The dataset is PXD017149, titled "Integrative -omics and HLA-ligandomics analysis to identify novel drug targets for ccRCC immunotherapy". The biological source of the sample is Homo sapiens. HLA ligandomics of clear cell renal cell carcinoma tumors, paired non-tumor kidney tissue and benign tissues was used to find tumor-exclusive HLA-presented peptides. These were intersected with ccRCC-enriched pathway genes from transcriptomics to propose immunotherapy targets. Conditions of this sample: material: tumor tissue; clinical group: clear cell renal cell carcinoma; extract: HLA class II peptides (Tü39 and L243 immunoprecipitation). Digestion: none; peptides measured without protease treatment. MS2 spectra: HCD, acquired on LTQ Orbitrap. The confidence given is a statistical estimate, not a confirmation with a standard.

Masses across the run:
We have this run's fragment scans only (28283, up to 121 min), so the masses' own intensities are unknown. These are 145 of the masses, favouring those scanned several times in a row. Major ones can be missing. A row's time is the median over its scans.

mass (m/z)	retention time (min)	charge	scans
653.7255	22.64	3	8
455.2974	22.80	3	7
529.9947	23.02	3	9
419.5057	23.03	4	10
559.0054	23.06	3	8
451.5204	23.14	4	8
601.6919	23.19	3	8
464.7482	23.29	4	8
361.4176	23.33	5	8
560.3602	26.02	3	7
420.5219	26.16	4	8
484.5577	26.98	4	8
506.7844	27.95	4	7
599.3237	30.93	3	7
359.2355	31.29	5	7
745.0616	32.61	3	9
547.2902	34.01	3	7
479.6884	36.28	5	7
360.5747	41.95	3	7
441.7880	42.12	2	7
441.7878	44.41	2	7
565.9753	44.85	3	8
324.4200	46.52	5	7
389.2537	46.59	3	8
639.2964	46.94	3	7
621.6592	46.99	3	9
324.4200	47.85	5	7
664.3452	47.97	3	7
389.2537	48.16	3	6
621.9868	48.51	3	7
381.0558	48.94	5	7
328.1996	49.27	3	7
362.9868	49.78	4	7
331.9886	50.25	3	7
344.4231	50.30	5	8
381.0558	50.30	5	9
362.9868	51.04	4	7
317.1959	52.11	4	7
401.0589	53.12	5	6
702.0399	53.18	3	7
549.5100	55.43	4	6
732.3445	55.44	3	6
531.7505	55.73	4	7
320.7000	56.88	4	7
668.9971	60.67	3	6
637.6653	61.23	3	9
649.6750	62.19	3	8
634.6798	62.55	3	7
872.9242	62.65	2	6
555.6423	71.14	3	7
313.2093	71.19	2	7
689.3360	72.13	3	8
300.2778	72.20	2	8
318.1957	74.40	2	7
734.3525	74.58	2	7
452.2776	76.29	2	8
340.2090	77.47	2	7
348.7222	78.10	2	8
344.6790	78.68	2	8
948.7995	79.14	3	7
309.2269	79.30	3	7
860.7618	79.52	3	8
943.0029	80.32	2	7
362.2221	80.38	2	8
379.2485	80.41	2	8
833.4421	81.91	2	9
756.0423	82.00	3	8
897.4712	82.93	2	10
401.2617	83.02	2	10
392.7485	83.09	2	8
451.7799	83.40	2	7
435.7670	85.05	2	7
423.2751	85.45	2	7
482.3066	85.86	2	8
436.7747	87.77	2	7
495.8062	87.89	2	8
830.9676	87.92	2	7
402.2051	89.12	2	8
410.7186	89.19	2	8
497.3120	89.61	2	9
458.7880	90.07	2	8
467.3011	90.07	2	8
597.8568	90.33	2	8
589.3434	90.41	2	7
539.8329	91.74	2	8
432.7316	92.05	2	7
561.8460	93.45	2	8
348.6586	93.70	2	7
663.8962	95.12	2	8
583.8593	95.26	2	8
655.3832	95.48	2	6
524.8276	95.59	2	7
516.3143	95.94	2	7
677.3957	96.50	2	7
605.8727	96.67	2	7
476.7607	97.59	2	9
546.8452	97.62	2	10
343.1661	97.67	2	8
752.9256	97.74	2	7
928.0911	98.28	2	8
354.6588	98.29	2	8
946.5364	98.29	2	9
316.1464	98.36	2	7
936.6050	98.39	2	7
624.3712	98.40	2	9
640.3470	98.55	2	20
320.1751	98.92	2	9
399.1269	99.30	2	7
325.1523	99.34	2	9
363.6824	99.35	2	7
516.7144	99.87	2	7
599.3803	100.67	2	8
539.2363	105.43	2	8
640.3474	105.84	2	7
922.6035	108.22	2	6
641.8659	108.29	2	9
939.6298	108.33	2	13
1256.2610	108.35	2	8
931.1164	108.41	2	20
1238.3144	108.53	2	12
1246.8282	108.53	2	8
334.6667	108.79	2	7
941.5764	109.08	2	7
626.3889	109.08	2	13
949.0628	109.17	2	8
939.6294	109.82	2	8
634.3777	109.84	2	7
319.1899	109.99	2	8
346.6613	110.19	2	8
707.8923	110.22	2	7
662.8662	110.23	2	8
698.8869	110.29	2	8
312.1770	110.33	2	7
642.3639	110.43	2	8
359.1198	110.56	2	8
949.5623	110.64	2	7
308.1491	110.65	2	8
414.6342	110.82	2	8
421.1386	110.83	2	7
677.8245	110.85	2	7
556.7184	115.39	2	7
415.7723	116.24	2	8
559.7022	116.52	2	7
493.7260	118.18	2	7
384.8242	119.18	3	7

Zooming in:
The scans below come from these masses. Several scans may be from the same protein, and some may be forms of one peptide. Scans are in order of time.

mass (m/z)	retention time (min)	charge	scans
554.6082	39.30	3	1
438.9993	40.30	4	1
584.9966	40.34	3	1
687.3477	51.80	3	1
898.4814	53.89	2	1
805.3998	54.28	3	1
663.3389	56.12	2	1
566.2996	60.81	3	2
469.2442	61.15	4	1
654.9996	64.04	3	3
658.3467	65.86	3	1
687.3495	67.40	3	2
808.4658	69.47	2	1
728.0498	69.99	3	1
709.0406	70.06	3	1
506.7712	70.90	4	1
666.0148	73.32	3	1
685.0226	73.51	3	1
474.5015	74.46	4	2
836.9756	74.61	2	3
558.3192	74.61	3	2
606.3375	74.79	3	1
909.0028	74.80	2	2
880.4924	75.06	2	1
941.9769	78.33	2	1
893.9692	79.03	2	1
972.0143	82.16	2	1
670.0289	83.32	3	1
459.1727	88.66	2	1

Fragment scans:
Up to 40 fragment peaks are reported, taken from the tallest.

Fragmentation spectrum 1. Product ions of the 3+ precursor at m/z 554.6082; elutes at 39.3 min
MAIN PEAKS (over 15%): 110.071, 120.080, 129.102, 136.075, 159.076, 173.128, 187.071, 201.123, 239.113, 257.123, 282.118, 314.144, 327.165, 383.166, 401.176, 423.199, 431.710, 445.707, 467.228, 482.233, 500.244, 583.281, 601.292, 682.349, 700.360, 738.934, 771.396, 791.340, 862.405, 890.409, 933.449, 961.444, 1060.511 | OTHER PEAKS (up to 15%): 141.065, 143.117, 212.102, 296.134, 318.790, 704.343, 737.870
Ions assigned: 500.244 y5, 601.292 y6, 700.360 y7, 771.396 y8, 482.233 y5-H2O, 583.281 y6-H2O, 682.349 y7-H2O
Putative peptide: DSRRTTSSAVTETGPP - probable

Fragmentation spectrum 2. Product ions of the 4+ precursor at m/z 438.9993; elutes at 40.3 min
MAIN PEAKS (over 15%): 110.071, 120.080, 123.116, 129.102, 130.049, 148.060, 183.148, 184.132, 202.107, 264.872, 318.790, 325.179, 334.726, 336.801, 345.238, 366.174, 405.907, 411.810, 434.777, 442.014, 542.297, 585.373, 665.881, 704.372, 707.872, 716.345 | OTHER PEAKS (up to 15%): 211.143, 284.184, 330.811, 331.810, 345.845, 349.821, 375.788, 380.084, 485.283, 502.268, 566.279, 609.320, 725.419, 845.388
Ions assigned: 148.060 y1, 716.345 y6, 845.388 y7, 707.872 y12++, 542.297 y14+++, 130.049 y1-H2O, 366.174 int VEH, 110.071 imm. H, 120.080 imm. F
Putative peptide: KPIKLTQVEHRAGFE - probable

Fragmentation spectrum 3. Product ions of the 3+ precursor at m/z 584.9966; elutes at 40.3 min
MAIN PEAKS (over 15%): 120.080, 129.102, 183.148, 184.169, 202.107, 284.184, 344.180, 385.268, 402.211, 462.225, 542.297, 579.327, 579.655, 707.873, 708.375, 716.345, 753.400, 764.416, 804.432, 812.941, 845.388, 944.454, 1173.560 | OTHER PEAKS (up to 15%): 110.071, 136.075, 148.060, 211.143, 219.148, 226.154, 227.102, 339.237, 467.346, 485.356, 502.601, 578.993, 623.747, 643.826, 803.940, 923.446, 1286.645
The same neutral mass as scan 2, at another charge and at about the same time. Shared peaks include scan 2's y1, y6, y7, y12++ and y14+++.
Ions assigned: 148.060 y1, 716.345 y6, 845.388 y7, 944.454 y8, 1173.560 y10, 1286.645 y11, 643.826 y11++, 707.873 y12++, 764.416 y13++, 812.941 y14++, 542.297 y14+++, 226.154 b2, 339.237 b3, 803.940 y14-H2O++, 804.432 y14-NH3++, 578.993 p-H2O+++, 183.148 int PI-CO, 211.143 int PI, 110.071 imm. H, 120.080 imm. F, 708.375 y12++ isotope
Putative peptide: KPIKLTQVEHRAGFE - secure

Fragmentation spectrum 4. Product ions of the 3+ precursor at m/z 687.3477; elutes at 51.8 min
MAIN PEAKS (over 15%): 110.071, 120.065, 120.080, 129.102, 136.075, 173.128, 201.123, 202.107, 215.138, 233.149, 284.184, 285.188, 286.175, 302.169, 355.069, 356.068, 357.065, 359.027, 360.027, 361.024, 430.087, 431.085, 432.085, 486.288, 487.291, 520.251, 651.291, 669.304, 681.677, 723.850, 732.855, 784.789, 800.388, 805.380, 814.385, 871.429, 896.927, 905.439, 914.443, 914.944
Ions assigned: 120.065 y1, 233.149 y2, 732.855 b14++, 814.385 b15++, 914.443 b17++, 215.138 y2-H2O, 302.169 y3-H2O, 723.850 b14-H2O++, 805.380 b15-H2O++, 905.439 b17-H2O++, 681.677 p-NH3+++, 520.251 int NNKY, 136.075 imm. Y, 914.944 b17++ isotope
Putative peptide: TPSKQSNNKYAASSYLSLT - uncertain

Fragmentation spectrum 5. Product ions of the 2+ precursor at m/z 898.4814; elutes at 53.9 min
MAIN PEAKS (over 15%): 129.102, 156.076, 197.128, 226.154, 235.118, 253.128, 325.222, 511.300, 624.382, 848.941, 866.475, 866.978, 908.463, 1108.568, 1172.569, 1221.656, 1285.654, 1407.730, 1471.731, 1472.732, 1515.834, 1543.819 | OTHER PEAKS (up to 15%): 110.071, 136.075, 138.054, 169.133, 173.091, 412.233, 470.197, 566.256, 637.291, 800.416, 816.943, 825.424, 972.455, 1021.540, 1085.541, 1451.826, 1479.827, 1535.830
Ions assigned: 156.076 y1, 253.128 y2, 825.424 y7, 972.455 y8, 1085.541 y9, 1172.569 y10, 1285.654 y11, 1471.731 y12, 800.416 y13++, 848.941 y14++, 197.128 b2, 325.222 b3, 511.300 b4, 624.382 b5, 1543.819 b13, 235.118 y2-H2O, 1021.540 y9-CH4SO, 1108.568 y10-CH4SO, 1221.656 y11-CH4SO, 1407.730 y12-CH4SO, 1535.830 y13-CH4SO, 816.943 y14-CH4SO++, 1479.827 b13-CH4SO, 169.133 a2, 1515.834 a13, 866.475 p-CH4SO++, 226.154 int PK, 412.233 int PKW, 110.071 imm. H, 866.978 p-CH4SO++ isotope, 1472.732 y12 isotope
Putative peptide: VPKWISIM(+15.99)TERSVPH - secure

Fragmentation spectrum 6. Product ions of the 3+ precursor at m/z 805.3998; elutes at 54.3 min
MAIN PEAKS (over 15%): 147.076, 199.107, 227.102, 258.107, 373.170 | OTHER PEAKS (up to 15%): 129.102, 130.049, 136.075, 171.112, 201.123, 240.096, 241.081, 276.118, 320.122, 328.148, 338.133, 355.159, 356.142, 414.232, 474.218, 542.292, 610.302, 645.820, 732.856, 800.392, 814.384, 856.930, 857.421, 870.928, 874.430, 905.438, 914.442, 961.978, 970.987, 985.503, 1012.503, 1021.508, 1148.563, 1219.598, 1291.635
Ions assigned: 147.076 y1, 276.118 y2, 373.170 y3, 474.218 y4, 199.107 b2, 414.232 b4, 542.292 b5, 985.503 b9, 1148.563 b10, 1219.598 b11, 610.302 b11++, 645.820 b12++, 732.856 b14++, 814.384 b15++, 870.928 b16++, 914.442 b17++, 970.987 b18++, 1021.508 b19++, 130.049 y1-NH3, 258.107 y2-H2O, 355.159 y3-H2O, 356.142 y3-NH3, 905.438 b17-H2O++, 961.978 b18-H2O++, 1012.503 b19-H2O++, 171.112 a2, 201.123 int LS, 227.102 int PE, 320.122 int SSY-H2O, 328.148 int TPE, 338.133 int SSY, 136.075 imm. Y
Putative peptide: TPSKQSNNKYAASSYLSLTPEQ - secure

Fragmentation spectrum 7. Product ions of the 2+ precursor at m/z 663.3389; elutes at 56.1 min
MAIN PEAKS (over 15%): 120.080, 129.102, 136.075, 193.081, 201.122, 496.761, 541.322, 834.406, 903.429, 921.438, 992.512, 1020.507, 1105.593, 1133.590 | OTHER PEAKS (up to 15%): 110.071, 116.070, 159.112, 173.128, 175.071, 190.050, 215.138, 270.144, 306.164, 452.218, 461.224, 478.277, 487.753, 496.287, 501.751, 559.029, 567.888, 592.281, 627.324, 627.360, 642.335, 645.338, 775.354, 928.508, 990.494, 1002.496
Ions assigned: 193.081 y2, 306.164 y3, 592.281 b5, 834.406 b7, 921.438 b8, 461.224 b8++, 1020.507 b9, 1133.590 b10, 175.071 y2-H2O, 903.429 b8-H2O, 452.218 b8-H2O++, 1002.496 b9-H2O, 501.751 b9-H2O++, 992.512 a9, 1105.593 a10, 173.128 int LS-CO, 201.122 int LS, 136.075 imm. Y
Putative peptide: TGNYRIESVLSS - probable

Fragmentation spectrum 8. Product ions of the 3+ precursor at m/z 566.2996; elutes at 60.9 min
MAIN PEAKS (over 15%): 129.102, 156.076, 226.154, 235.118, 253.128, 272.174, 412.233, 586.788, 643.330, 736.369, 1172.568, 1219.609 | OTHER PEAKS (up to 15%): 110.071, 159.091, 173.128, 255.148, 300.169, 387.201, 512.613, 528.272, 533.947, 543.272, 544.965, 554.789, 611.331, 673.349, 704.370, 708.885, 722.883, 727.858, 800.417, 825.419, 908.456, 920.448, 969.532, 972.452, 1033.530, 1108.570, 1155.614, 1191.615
Compared with scan 5, this peptide measures about 99.07 Da lighter. Shared peaks include that scan's y1, y2, y7, y8, y10 and y13++. Moved by the same mass: that scan's b3 to 226.154 (b2 here), b4 to 412.233 (b3 here).
Ions assigned: 156.076 y1, 253.128 y2, 825.419 y7, 972.452 y8, 543.272 y9++, 1172.568 y10, 586.788 y10++, 643.330 y11++, 736.369 y12++, 800.417 y13++, 533.947 y13+++, 226.154 b2, 412.233 b3, 673.349 b11++, 722.883 b12++, 235.118 y2-H2O, 908.456 y8-CH4SO, 1108.570 y10-CH4SO, 554.789 y10-CH4SO++, 611.331 y11-CH4SO++, 704.370 y12-CH4SO++, 727.858 y12-NH3++, 544.965 p-CH4SO+++, 272.174 int WI-CO, 300.169 int WI, 387.201 int WIS, 110.071 imm. H, 159.091 imm. W
Putative peptide: PKWISIM(+15.99)TERSVPH - secure

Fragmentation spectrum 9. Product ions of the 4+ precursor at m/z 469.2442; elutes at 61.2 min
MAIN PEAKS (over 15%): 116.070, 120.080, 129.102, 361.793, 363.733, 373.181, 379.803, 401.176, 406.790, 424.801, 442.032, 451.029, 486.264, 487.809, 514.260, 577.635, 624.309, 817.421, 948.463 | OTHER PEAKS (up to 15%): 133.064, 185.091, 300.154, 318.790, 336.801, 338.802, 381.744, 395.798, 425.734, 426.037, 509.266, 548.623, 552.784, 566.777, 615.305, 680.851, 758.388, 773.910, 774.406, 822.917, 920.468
Ions assigned: 116.070 y1, 300.154 y3, 624.309 y10++, 680.851 y11++, 401.176 b3, 514.260 b4, 185.091 y2-H2O, 615.305 y10-H2O++, 373.181 a3, 486.264 a4, 120.080 imm. F
Putative peptide: DRELISERWKNFPSP - probable

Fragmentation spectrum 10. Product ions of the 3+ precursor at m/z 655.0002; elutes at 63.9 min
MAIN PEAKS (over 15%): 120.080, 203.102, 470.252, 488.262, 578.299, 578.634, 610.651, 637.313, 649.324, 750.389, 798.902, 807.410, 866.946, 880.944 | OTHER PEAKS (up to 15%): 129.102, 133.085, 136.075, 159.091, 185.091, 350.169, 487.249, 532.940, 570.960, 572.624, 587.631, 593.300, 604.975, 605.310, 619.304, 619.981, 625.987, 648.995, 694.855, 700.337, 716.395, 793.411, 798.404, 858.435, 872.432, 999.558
Ions assigned: 203.102 y2, 350.169 y3, 700.337 b5, 593.300 b9++, 750.389 b11++, 807.410 b12++, 880.944 b13++, 185.091 y2-H2O, 798.404 b12-H2O++, 798.902 b12-NH3++, 872.432 b13-NH3++, 648.995 p-H2O+++, 649.324 p-NH3+++, 120.080 imm. F, 159.091 imm. W
Putative peptide: WDRELISERWKNFPS - probable

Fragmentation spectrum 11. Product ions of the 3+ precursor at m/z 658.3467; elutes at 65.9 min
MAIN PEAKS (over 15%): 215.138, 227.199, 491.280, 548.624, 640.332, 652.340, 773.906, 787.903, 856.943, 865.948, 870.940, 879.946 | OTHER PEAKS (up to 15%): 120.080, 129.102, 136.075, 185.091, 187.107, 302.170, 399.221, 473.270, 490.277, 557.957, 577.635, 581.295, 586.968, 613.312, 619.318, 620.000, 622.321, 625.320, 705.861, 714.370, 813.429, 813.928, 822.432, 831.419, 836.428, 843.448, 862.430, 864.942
Ions assigned: 215.138 y2, 302.170 y3, 399.221 y4, 620.000 y15+++, 714.370 b6, 787.903 b12++, 836.428 b13++, 879.946 b14++, 705.861 b11-NH3++, 870.940 b14-H2O++, 652.340 p-H2O+++, 185.091 int PS, 120.080 imm. F
Putative peptide: DRELISERWKNFPSPV - probable

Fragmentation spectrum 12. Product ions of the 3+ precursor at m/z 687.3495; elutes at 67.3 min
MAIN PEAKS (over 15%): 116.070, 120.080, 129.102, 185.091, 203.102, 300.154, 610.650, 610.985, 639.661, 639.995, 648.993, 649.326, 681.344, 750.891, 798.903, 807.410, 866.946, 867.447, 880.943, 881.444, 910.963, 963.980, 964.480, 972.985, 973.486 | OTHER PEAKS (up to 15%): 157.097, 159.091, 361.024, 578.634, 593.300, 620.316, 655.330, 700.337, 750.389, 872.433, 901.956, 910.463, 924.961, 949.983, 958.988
Against scan 10, the neutral mass is about 97.05 Da heavier. Recurring here: scan 10's b5, b9++, b11++, b12++ and b13++. Moved by the same mass: that scan's y2 to 300.154 (y3 here).
Ions assigned: 116.070 y1, 203.102 y2, 300.154 y3, 700.337 b5, 593.300 b9++, 750.389 b11++, 807.410 b12++, 880.943 b13++, 972.985 b15++, 185.091 y2-H2O, 798.903 b12-NH3++, 872.433 b13-NH3++, 963.980 b15-H2O++, 964.480 b15-NH3++, 681.344 p-H2O+++, 120.080 imm. F, 159.091 imm. W, 750.891 b11++ isotope, 881.444 b13++ isotope, 973.486 b15++ isotope
Putative peptide: WDRELISERWKNFPSP - probable

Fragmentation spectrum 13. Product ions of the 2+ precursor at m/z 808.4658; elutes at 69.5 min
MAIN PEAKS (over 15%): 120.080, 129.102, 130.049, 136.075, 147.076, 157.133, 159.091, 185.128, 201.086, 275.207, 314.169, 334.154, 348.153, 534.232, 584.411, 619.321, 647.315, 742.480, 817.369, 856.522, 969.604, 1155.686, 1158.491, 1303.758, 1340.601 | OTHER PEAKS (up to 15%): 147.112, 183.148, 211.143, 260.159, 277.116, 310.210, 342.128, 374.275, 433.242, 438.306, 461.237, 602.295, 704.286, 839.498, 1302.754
Ions assigned: 147.112 y1, 275.207 y2, 374.275 y3, 584.411 y5, 742.480 y7, 856.522 y8, 969.604 y9, 1155.686 y10, 1302.754 y11, 185.128 b2, 314.169 b3, 461.237 b4, 647.315 b5, 129.102 y1-H2O, 839.498 y8-NH3, 157.133 a2, 433.242 a4, 619.321 a5, 183.148 int PL-CO, 201.086 int AE, 211.143 int PL, 277.116 int EF, 310.210 int PLV, 334.154 int FW, 348.153 int AEF, 438.306 int PLVK, 534.232 int AEFW, 120.080 imm. F, 159.091 imm. W, 1303.758 y11 isotope
Putative peptide: IAEFWINGTPLVKK - secure

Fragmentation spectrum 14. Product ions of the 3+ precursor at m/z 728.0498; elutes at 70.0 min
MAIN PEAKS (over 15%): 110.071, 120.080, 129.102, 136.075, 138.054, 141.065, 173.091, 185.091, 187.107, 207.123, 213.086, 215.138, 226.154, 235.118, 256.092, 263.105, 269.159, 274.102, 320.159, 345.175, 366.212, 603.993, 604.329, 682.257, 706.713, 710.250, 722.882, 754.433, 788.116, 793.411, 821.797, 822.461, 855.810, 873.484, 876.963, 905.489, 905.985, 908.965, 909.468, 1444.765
Ions assigned: 269.159 y2, 366.212 y3, 905.489 y15++, 274.102 b3, 908.965 b16++, 873.484 y15-CH4SO++, 141.065 b2-H2O, 256.092 b3-H2O, 706.713 p-CH4SO+++, 110.071 imm. H, 905.985 y15++ isotope, 909.468 b16++ isotope
Putative peptide: GTDVPKWISIM(+15.99)TERSVPHL - uncertain

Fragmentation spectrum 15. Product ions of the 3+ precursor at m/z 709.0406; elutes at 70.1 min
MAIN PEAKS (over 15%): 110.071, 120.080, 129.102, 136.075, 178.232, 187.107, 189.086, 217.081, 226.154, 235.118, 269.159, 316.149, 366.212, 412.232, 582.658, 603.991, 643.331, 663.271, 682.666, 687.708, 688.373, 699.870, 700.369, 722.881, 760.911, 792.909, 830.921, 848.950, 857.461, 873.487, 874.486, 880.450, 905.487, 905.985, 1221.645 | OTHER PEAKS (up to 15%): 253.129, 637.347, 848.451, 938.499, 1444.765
Ions assigned: 269.159 y2, 366.212 y3, 938.499 y8, 643.331 y11++, 699.870 y12++, 792.909 y13++, 905.487 y15++, 603.991 y15+++, 217.081 b2, 316.149 b3, 830.921 b14++, 880.450 b15++, 1221.645 y11-CH4SO, 760.911 y13-CH4SO++, 848.451 y14-NH3++, 873.487 y15-CH4SO++, 189.086 a2, 687.708 p-CH4SO+++, 412.232 int PKW, 110.071 imm. H, 848.950 y14-NH3++ isotope, 905.985 y15++ isotope
Putative peptide: TDVPKWISIM(+15.99)TERSVPHL - secure

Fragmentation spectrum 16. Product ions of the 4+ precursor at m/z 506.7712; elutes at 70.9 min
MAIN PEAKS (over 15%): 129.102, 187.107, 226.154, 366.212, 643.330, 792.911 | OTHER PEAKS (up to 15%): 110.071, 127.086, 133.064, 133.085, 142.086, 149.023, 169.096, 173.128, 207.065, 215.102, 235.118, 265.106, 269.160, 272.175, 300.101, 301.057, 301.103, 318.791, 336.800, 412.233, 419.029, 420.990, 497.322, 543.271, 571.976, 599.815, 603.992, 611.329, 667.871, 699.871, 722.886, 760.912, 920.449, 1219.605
Relative to scan 15, this peptide measures about 101.04 Da lighter. Recurring here: that scan's y2, y3, y11++, y12++, y13++ and y15+++. Moved by the same mass: scan 15's b3 to 215.102 (b2 here).
Ions assigned: 269.160 y2, 366.212 y3, 543.271 y9++, 599.815 y10++, 643.330 y11++, 699.871 y12++, 792.911 y13++, 603.992 y15+++, 215.102 b2, 611.329 y11-CH4SO++, 667.871 y12-CH4SO++, 760.912 y13-CH4SO++, 187.107 a2, 226.154 int PK, 235.118 int PH, 412.233 int PKW, 110.071 imm. H
Putative peptide: DVPKWISIM(+15.99)TERSVPHL - secure

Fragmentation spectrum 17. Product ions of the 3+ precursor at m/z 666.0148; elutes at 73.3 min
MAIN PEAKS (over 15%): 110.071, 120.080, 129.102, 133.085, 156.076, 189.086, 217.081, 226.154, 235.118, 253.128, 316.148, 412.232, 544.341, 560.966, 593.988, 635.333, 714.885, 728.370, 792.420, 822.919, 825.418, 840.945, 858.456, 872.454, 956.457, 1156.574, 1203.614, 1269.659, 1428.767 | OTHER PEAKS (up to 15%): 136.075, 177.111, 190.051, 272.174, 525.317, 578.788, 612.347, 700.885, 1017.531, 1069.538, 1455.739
Relative to scan 15, the neutral mass is about 129.08 Da lighter. The peaks in common include that scan's b2 and b3. Moved by the same mass, divided by the ion's charge: that scan's y11++ to 578.788 (y10++ here), y12++ to 635.333 (y11++ here), y13++ to 728.370 (y12++ here), y15++ to 840.945 (y14++ here), y15+++ to 560.966 (y14+++ here).
Ions assigned: 156.076 y1, 253.128 y2, 825.418 y7, 956.457 y8, 1069.538 y9, 1156.574 y10, 578.788 y10++, 1269.659 y11, 635.333 y11++, 1455.739 y12, 728.370 y12++, 792.420 y13++, 840.945 y14++, 560.966 y14+++, 593.988 y15+++, 217.081 b2, 316.148 b3, 822.919 b14++, 872.454 b15++, 235.118 y2-H2O, 189.086 a2, 226.154 int PK, 412.232 int PKW, 525.317 int PKWI, 612.347 int PKWIS, 110.071 imm. H
Putative peptide: TDVPKWISIMTERSVPH - secure

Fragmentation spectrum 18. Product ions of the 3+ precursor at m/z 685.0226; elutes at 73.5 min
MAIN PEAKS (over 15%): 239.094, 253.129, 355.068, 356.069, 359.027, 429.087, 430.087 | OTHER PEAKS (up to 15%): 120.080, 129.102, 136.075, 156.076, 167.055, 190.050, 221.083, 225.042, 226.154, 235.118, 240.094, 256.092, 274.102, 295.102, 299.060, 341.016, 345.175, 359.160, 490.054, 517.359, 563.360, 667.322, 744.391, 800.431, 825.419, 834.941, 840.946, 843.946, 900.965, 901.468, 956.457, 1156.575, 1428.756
Relative to scan 17, this peptide measures about 57.02 Da heavier. The peaks in common include that scan's y1, y2, y7, y8, y10 and y14++. Moved by the same mass, divided by the ion's charge: scan 17's b2 to 274.102 (b3 here), b15++ to 900.965 (b16++ here).
Ions assigned: 156.076 y1, 253.129 y2, 825.419 y7, 956.457 y8, 1156.575 y10, 840.946 y14++, 274.102 b3, 900.965 b16++, 235.118 y2-H2O, 256.092 b3-H2O, 901.468 b16++ isotope
Putative peptide: GTDVPKWISIMTERSVPH - probable

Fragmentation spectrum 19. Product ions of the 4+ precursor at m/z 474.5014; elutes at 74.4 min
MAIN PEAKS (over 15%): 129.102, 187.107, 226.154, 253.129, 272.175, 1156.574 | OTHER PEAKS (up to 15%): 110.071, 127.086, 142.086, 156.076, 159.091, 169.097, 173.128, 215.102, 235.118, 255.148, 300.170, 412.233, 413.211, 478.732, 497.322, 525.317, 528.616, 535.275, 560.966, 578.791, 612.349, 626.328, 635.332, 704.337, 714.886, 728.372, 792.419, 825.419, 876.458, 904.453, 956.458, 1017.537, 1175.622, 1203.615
Relative to scan 17, the neutral mass is about 101.05 Da lighter. Recurring here: that scan's y7, y8, y10, y10++, y11++, y12++, y13++ and y14+++. Moved by the same mass: scan 17's b3 to 215.102 (b2 here).
Ions assigned: 156.076 y1, 253.129 y2, 825.419 y7, 413.211 y7++, 956.458 y8, 478.732 y8++, 535.275 y9++, 1156.574 y10, 578.791 y10++, 635.332 y11++, 728.372 y12++, 792.419 y13++, 528.616 y13+++, 560.966 y14+++, 215.102 b2, 626.328 b5, 235.118 y2-H2O, 187.107 a2, 226.154 int PK, 272.175 int WI-CO, 300.170 int WI, 412.233 int PKW, 525.317 int PKWI, 612.349 int PKWIS, 110.071 imm. H, 159.091 imm. W
Putative peptide: DVPKWISIMTERSVPH - secure

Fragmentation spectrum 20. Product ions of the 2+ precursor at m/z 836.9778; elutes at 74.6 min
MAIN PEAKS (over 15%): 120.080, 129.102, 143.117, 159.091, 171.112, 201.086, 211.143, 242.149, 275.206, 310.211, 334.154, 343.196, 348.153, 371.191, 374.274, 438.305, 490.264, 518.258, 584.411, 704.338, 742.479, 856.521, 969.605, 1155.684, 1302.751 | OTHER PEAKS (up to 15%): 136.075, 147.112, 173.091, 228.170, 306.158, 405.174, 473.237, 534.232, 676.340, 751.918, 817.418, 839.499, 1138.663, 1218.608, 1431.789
Against scan 13, this peptide measures about 57.02 Da heavier. Shared peaks include that scan's y2, y3, y5, y7, y8, y9, y10 and y11. Shifted by that mass: that scan's b2 to 242.149 (b3 here), b3 to 371.191 (b4 here), b4 to 518.258 (b5 here), b5 to 704.338 (b6 here).
Ions assigned: 147.112 y1, 275.206 y2, 374.274 y3, 584.411 y5, 742.479 y7, 856.521 y8, 969.605 y9, 1155.684 y10, 1302.751 y11, 1431.789 y12, 751.918 y13++, 171.112 b2, 242.149 b3, 371.191 b4, 518.258 b5, 704.338 b6, 817.418 b7, 129.102 y1-H2O, 839.499 y8-NH3, 1138.663 y10-NH3, 143.117 a2, 343.196 a4, 490.264 a5, 676.340 a6, 173.091 int AE-CO, 201.086 int AE, 211.143 int PL, 228.170 int VK, 306.158 int FW-CO, 310.211 int PLV, 334.154 int FW, 348.153 int AEF, 438.305 int PLVK, 534.232 int AEFW, 120.080 imm. F, 159.091 imm. W
Putative peptide: GIAEFWINGTPLVKK - secure

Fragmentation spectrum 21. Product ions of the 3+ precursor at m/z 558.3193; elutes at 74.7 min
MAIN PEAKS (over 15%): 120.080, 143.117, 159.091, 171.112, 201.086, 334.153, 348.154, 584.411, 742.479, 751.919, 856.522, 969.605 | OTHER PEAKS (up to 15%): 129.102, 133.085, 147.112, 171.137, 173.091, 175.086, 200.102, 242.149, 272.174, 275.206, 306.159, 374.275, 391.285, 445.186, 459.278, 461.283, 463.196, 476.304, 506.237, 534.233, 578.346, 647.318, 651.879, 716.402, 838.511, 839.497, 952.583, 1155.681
Same neutral mass as scan 20, in a different charge state and at about the same time. The peaks in common include scan 20's y2, y3, y5, y7, y8, y9, y10 and y13++.
Ions assigned: 147.112 y1, 275.206 y2, 374.275 y3, 584.411 y5, 742.479 y7, 856.522 y8, 969.605 y9, 1155.681 y10, 578.346 y10++, 651.879 y11++, 716.402 y12++, 751.919 y13++, 171.112 b2, 242.149 b3, 129.102 y1-H2O, 838.511 y8-H2O, 839.497 y8-NH3, 952.583 y9-NH3, 476.304 y9-H2O++, 143.117 a2, 173.091 int AE-CO, 201.086 int AE, 306.159 int FW-CO, 334.153 int FW, 348.154 int AEF, 445.186 int EFW-H2O, 463.196 int EFW, 534.233 int AEFW, 120.080 imm. F, 159.091 imm. W
Putative peptide: GIAEFWINGTPLVKK - secure

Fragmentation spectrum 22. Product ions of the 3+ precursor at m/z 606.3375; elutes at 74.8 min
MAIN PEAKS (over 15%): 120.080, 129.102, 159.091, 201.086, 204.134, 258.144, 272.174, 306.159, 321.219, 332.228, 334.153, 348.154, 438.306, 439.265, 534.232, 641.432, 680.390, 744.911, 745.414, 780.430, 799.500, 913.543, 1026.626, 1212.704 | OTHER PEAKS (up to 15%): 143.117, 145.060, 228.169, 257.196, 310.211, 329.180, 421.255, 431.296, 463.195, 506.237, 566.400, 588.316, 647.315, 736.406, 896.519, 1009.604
Ions assigned: 204.134 y2, 332.228 y3, 431.296 y4, 641.432 y6, 321.219 y6++, 799.500 y8, 913.543 y9, 1026.626 y10, 1212.704 y11, 680.390 y12++, 744.911 y13++, 780.430 y14++, 145.060 b2, 258.144 b3, 329.180 b4, 896.519 y9-NH3, 1009.604 y10-NH3, 201.086 int AE, 228.169 int VK, 257.196 int KK, 306.159 int FW-CO, 310.211 int PLV, 334.153 int FW, 348.154 int AEF, 438.306 int PLVK, 463.195 int EFW, 534.232 int AEFW, 566.400 int PLVKK, 120.080 imm. F, 159.091 imm. W, 745.414 y13++ isotope
Putative peptide: SGIAEFWINGTPLVKKG - secure

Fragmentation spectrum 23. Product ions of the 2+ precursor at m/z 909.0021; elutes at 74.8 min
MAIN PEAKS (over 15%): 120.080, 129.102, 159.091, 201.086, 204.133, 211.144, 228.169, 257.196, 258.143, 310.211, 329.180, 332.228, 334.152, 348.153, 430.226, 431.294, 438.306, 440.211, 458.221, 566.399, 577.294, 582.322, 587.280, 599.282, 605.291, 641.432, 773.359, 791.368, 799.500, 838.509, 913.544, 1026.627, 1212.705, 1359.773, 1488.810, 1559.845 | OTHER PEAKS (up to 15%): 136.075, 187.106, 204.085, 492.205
Same neutral mass as scan 22, in a different charge state and at about the same time. Shared peaks include that scan's y2, y3, y4, y6, y8, y9, y10 and y11.
Ions assigned: 204.133 y2, 332.228 y3, 431.294 y4, 641.432 y6, 799.500 y8, 913.544 y9, 1026.627 y10, 1212.705 y11, 1359.773 y12, 1488.810 y13, 1559.845 y14, 258.143 b3, 329.180 b4, 458.221 b5, 605.291 b6, 791.368 b7, 187.106 y2-NH3, 440.211 b5-H2O, 587.280 b6-H2O, 773.359 b7-H2O, 430.226 a5, 577.294 a6, 201.086 int AE, 211.144 int PL, 228.169 int VK, 257.196 int KK, 310.211 int PLV, 334.152 int FW, 348.153 int AEF, 438.306 int PLVK, 566.399 int PLVKK, 120.080 imm. F, 159.091 imm. W
Putative peptide: SGIAEFWINGTPLVKKG - secure

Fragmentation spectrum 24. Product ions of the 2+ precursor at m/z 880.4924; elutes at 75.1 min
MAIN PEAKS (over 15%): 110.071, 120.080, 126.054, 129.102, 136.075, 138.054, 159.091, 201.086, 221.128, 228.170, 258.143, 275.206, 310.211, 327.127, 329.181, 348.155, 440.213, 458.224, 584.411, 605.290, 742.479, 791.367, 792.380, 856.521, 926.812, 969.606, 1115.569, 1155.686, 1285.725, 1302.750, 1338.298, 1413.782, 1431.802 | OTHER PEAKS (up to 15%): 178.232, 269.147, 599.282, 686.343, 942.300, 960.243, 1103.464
Compared with scan 23, the neutral mass is about 57.02 Da lighter. The peaks in common include scan 23's b3, b4, b5, b6 and b7. Moved by the same mass: scan 23's y3 to 275.206 (y2 here), y6 to 584.411 (y5 here), y8 to 742.479 (y7 here), y9 to 856.521 (y8 here), y10 to 969.606 (y9 here).
Ions assigned: 275.206 y2, 584.411 y5, 742.479 y7, 856.521 y8, 969.606 y9, 1155.686 y10, 1302.750 y11, 1431.802 y12, 258.143 b3, 329.181 b4, 458.224 b5, 605.290 b6, 791.367 b7, 129.102 y1-H2O, 1285.725 y11-NH3, 1413.782 y12-H2O, 440.213 b5-H2O, 201.086 int AE, 228.170 int VK, 310.211 int PLV, 348.155 int AEF, 120.080 imm. F, 159.091 imm. W
Putative peptide: SGIAEFWINGTPLVKK - secure

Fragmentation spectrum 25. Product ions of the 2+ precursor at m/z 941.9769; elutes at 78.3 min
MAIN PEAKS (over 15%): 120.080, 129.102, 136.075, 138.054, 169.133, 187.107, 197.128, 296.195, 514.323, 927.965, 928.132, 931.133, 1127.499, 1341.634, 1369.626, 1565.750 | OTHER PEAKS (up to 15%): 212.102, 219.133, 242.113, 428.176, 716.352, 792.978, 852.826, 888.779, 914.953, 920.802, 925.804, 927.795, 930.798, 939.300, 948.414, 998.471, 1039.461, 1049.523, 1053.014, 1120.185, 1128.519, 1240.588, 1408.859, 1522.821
Ions assigned: 219.133 y2, 514.323 y5, 242.113 b3, 428.176 b5, 998.471 b11, 1127.499 b12, 1240.588 b13, 1369.626 b14, 1565.750 b16, 1341.634 a14, 296.195 int PVV
Putative peptide: (+42.01)-AGAEGAAGRQSELEPVVSL - probable

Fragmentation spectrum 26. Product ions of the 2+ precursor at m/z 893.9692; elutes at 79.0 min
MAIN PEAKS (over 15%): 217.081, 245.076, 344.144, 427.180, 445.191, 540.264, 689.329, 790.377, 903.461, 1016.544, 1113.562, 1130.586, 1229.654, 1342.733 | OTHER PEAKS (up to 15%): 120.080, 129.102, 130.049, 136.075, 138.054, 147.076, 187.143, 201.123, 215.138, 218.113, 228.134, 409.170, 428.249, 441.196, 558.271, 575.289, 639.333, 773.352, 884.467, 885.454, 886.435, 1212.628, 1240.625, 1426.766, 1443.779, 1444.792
Ions assigned: 147.076 y1, 218.113 y2, 575.289 y5, 689.329 y6, 790.377 y7, 903.461 y8, 1016.544 y9, 1130.586 y10, 1229.654 y11, 1342.733 y12, 1443.779 y13, 245.076 b2, 344.144 b3, 445.191 b4, 558.271 b5, 884.467 b8, 130.049 y1-NH3, 773.352 y7-NH3, 886.435 y8-NH3, 1113.562 y10-NH3, 1426.766 y13-NH3, 427.180 b4-H2O, 540.264 b5-H2O, 639.333 b6-H2O, 217.081 a2, 885.454 p-NH3++, 187.143 int TI-CO, 201.123 int VT, 215.138 int TI, 228.134 int NI, 428.249 int TIVN, 1444.792 y13 isotope
Putative peptide: DEVTIVNILTNRSNAQ - secure

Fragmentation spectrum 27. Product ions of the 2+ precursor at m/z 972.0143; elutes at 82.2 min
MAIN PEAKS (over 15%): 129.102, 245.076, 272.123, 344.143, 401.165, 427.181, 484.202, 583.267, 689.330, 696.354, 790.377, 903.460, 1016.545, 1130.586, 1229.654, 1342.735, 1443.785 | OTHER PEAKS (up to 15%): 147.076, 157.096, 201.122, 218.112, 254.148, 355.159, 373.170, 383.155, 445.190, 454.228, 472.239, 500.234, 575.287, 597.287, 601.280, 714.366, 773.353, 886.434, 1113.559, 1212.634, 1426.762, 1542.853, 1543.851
Against scan 26, the neutral mass is about 156.09 Da heavier. The peaks in common include scan 26's y6, y7, y8, y9, y10, y11, y12 and y13. Shifted by that mass: scan 26's b2 to 401.165 (b4 here), b3 to 500.234 (b5 here), b4 to 601.280 (b6 here), b5 to 714.366 (b7 here).
Ions assigned: 147.076 y1, 218.112 y2, 575.287 y5, 689.330 y6, 790.377 y7, 903.460 y8, 1016.545 y9, 1130.586 y10, 1229.654 y11, 1342.735 y12, 1443.785 y13, 1542.853 y14, 157.096 b2, 272.123 b3, 401.165 b4, 500.234 b5, 601.280 b6, 714.366 b7, 773.353 y7-NH3, 886.434 y8-NH3, 1113.559 y10-NH3, 1212.634 y11-NH3, 1426.762 y13-NH3, 383.155 b4-H2O, 583.267 b6-H2O, 696.354 b7-H2O, 129.102 a2, 373.170 a4, 472.239 a5, 201.122 int VT, 245.076 int DE, 344.143 int VDE, 445.190 int DEVT, 1543.851 y14 isotope
Putative peptide: GVDEVTIVNILTNRSNAQ - secure

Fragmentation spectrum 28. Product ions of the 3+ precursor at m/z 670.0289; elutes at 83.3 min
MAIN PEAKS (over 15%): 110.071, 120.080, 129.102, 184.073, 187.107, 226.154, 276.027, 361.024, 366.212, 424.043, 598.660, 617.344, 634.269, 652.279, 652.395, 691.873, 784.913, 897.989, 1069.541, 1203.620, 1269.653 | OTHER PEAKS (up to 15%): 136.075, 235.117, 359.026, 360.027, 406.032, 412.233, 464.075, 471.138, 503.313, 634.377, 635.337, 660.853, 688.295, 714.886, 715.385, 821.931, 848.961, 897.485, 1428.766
Relative to scan 16, this peptide measures about 15.99 Da lighter. Shared peaks include scan 16's y3. Shifted by that mass, divided by the ion's charge: that scan's y11++ to 635.337, y12++ to 691.873, y13++ to 784.913, y15+++ to 598.660.
Ions assigned: 366.212 y3, 1069.541 y9, 1269.653 y11, 635.337 y11++, 691.873 y12++, 784.913 y13++, 848.961 y14++, 897.485 y15++, 598.660 y15+++, 821.931 b14++, 187.107 a2, 412.233 int PKW, 110.071 imm. H, 897.989 y15++ isotope
Putative peptide: DVPKWISIMTERSVPHL - probable

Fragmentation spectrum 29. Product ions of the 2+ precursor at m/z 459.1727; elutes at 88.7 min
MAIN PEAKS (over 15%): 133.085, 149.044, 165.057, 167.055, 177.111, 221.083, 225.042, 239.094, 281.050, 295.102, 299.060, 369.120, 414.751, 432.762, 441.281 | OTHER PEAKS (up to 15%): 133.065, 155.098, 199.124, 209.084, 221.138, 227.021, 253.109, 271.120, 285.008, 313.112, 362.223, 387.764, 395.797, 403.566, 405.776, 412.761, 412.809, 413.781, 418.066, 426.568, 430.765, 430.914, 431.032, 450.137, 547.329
Ions assigned: -
Putative peptide: unknown

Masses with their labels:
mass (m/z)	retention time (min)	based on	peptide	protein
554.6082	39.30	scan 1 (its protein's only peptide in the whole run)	DSRRTTSSAVTETGPP	RNF111 (rests on one peptide)
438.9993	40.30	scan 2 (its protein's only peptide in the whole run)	KPIKLTQVEHRAGFE	SERPINF1 (rests on one peptide)
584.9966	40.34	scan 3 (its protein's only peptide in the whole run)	KPIKLTQVEHRAGFE	SERPINF1 (rests on one peptide)
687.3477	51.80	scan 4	TPSKQSNNKYAASSYLSLT (uncertain)	IGLC2 (or a close relative), if the peptide is right
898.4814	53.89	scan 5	VPKWISIM(+15.99)TERSVPH	ANXA2 (or a close relative)
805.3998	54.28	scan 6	TPSKQSNNKYAASSYLSLTPEQ	IGLC2 (or a close relative)
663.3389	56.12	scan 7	TGNYRIESVLSS	GM2A
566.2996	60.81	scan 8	PKWISIM(+15.99)TERSVPH	ANXA2 (or a close relative)
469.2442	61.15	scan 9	DRELISERWKNFPSP	HPX
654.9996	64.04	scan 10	WDRELISERWKNFPS	HPX
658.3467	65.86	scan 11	DRELISERWKNFPSPV	HPX
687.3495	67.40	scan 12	WDRELISERWKNFPSP	HPX
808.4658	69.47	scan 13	IAEFWINGTPLVKK	APCS
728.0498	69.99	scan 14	GTDVPKWISIM(+15.99)TERSVPHL (uncertain)	ANXA2 (or a close relative), if the peptide is right
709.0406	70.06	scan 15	TDVPKWISIM(+15.99)TERSVPHL	ANXA2 (or a close relative)
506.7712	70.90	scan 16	DVPKWISIM(+15.99)TERSVPHL	ANXA2 (or a close relative)
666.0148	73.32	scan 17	TDVPKWISIMTERSVPH	ANXA2 (or a close relative)
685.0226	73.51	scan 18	GTDVPKWISIMTERSVPH	ANXA2 (or a close relative)
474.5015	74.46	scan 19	DVPKWISIMTERSVPH	ANXA2 (or a close relative)
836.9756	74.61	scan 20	GIAEFWINGTPLVKK	APCS
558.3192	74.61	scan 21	GIAEFWINGTPLVKK	APCS
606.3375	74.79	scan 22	SGIAEFWINGTPLVKKG	APCS
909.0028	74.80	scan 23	SGIAEFWINGTPLVKKG	APCS
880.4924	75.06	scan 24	SGIAEFWINGTPLVKK	APCS
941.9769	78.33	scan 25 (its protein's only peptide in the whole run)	(+42.01)-AGAEGAAGRQSELEPVVSL	UBR7 (rests on one peptide)
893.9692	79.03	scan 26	DEVTIVNILTNRSNAQ	ANXA2
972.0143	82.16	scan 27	GVDEVTIVNILTNRSNAQ	ANXA2
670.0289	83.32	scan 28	DVPKWISIMTERSVPHL	ANXA2 (or a close relative)
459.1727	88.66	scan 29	unknown	-

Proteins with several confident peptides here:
- Scans 5, 8, 15, 16, 17, 18, 19, 26, 27 and 28: 9 peptides of Annexin A2 (ANXA2, P07355). These scans cover residues 50-67 and 207-225 of its 339 residues. 7 of the peptides could also come from a close relative. Scan 14 may belong here too.
- Scans 9, 10, 11 and 12: 4 peptides of Hemopexin (HPX, P02790). These scans cover residues 81-97 of its 462 residues.
- Scans 13, 20, 21, 22, 23 and 24: 4 peptides of Serum amyloid P-component (APCS, P02743). These scans cover residues 121-137 of its 223 residues.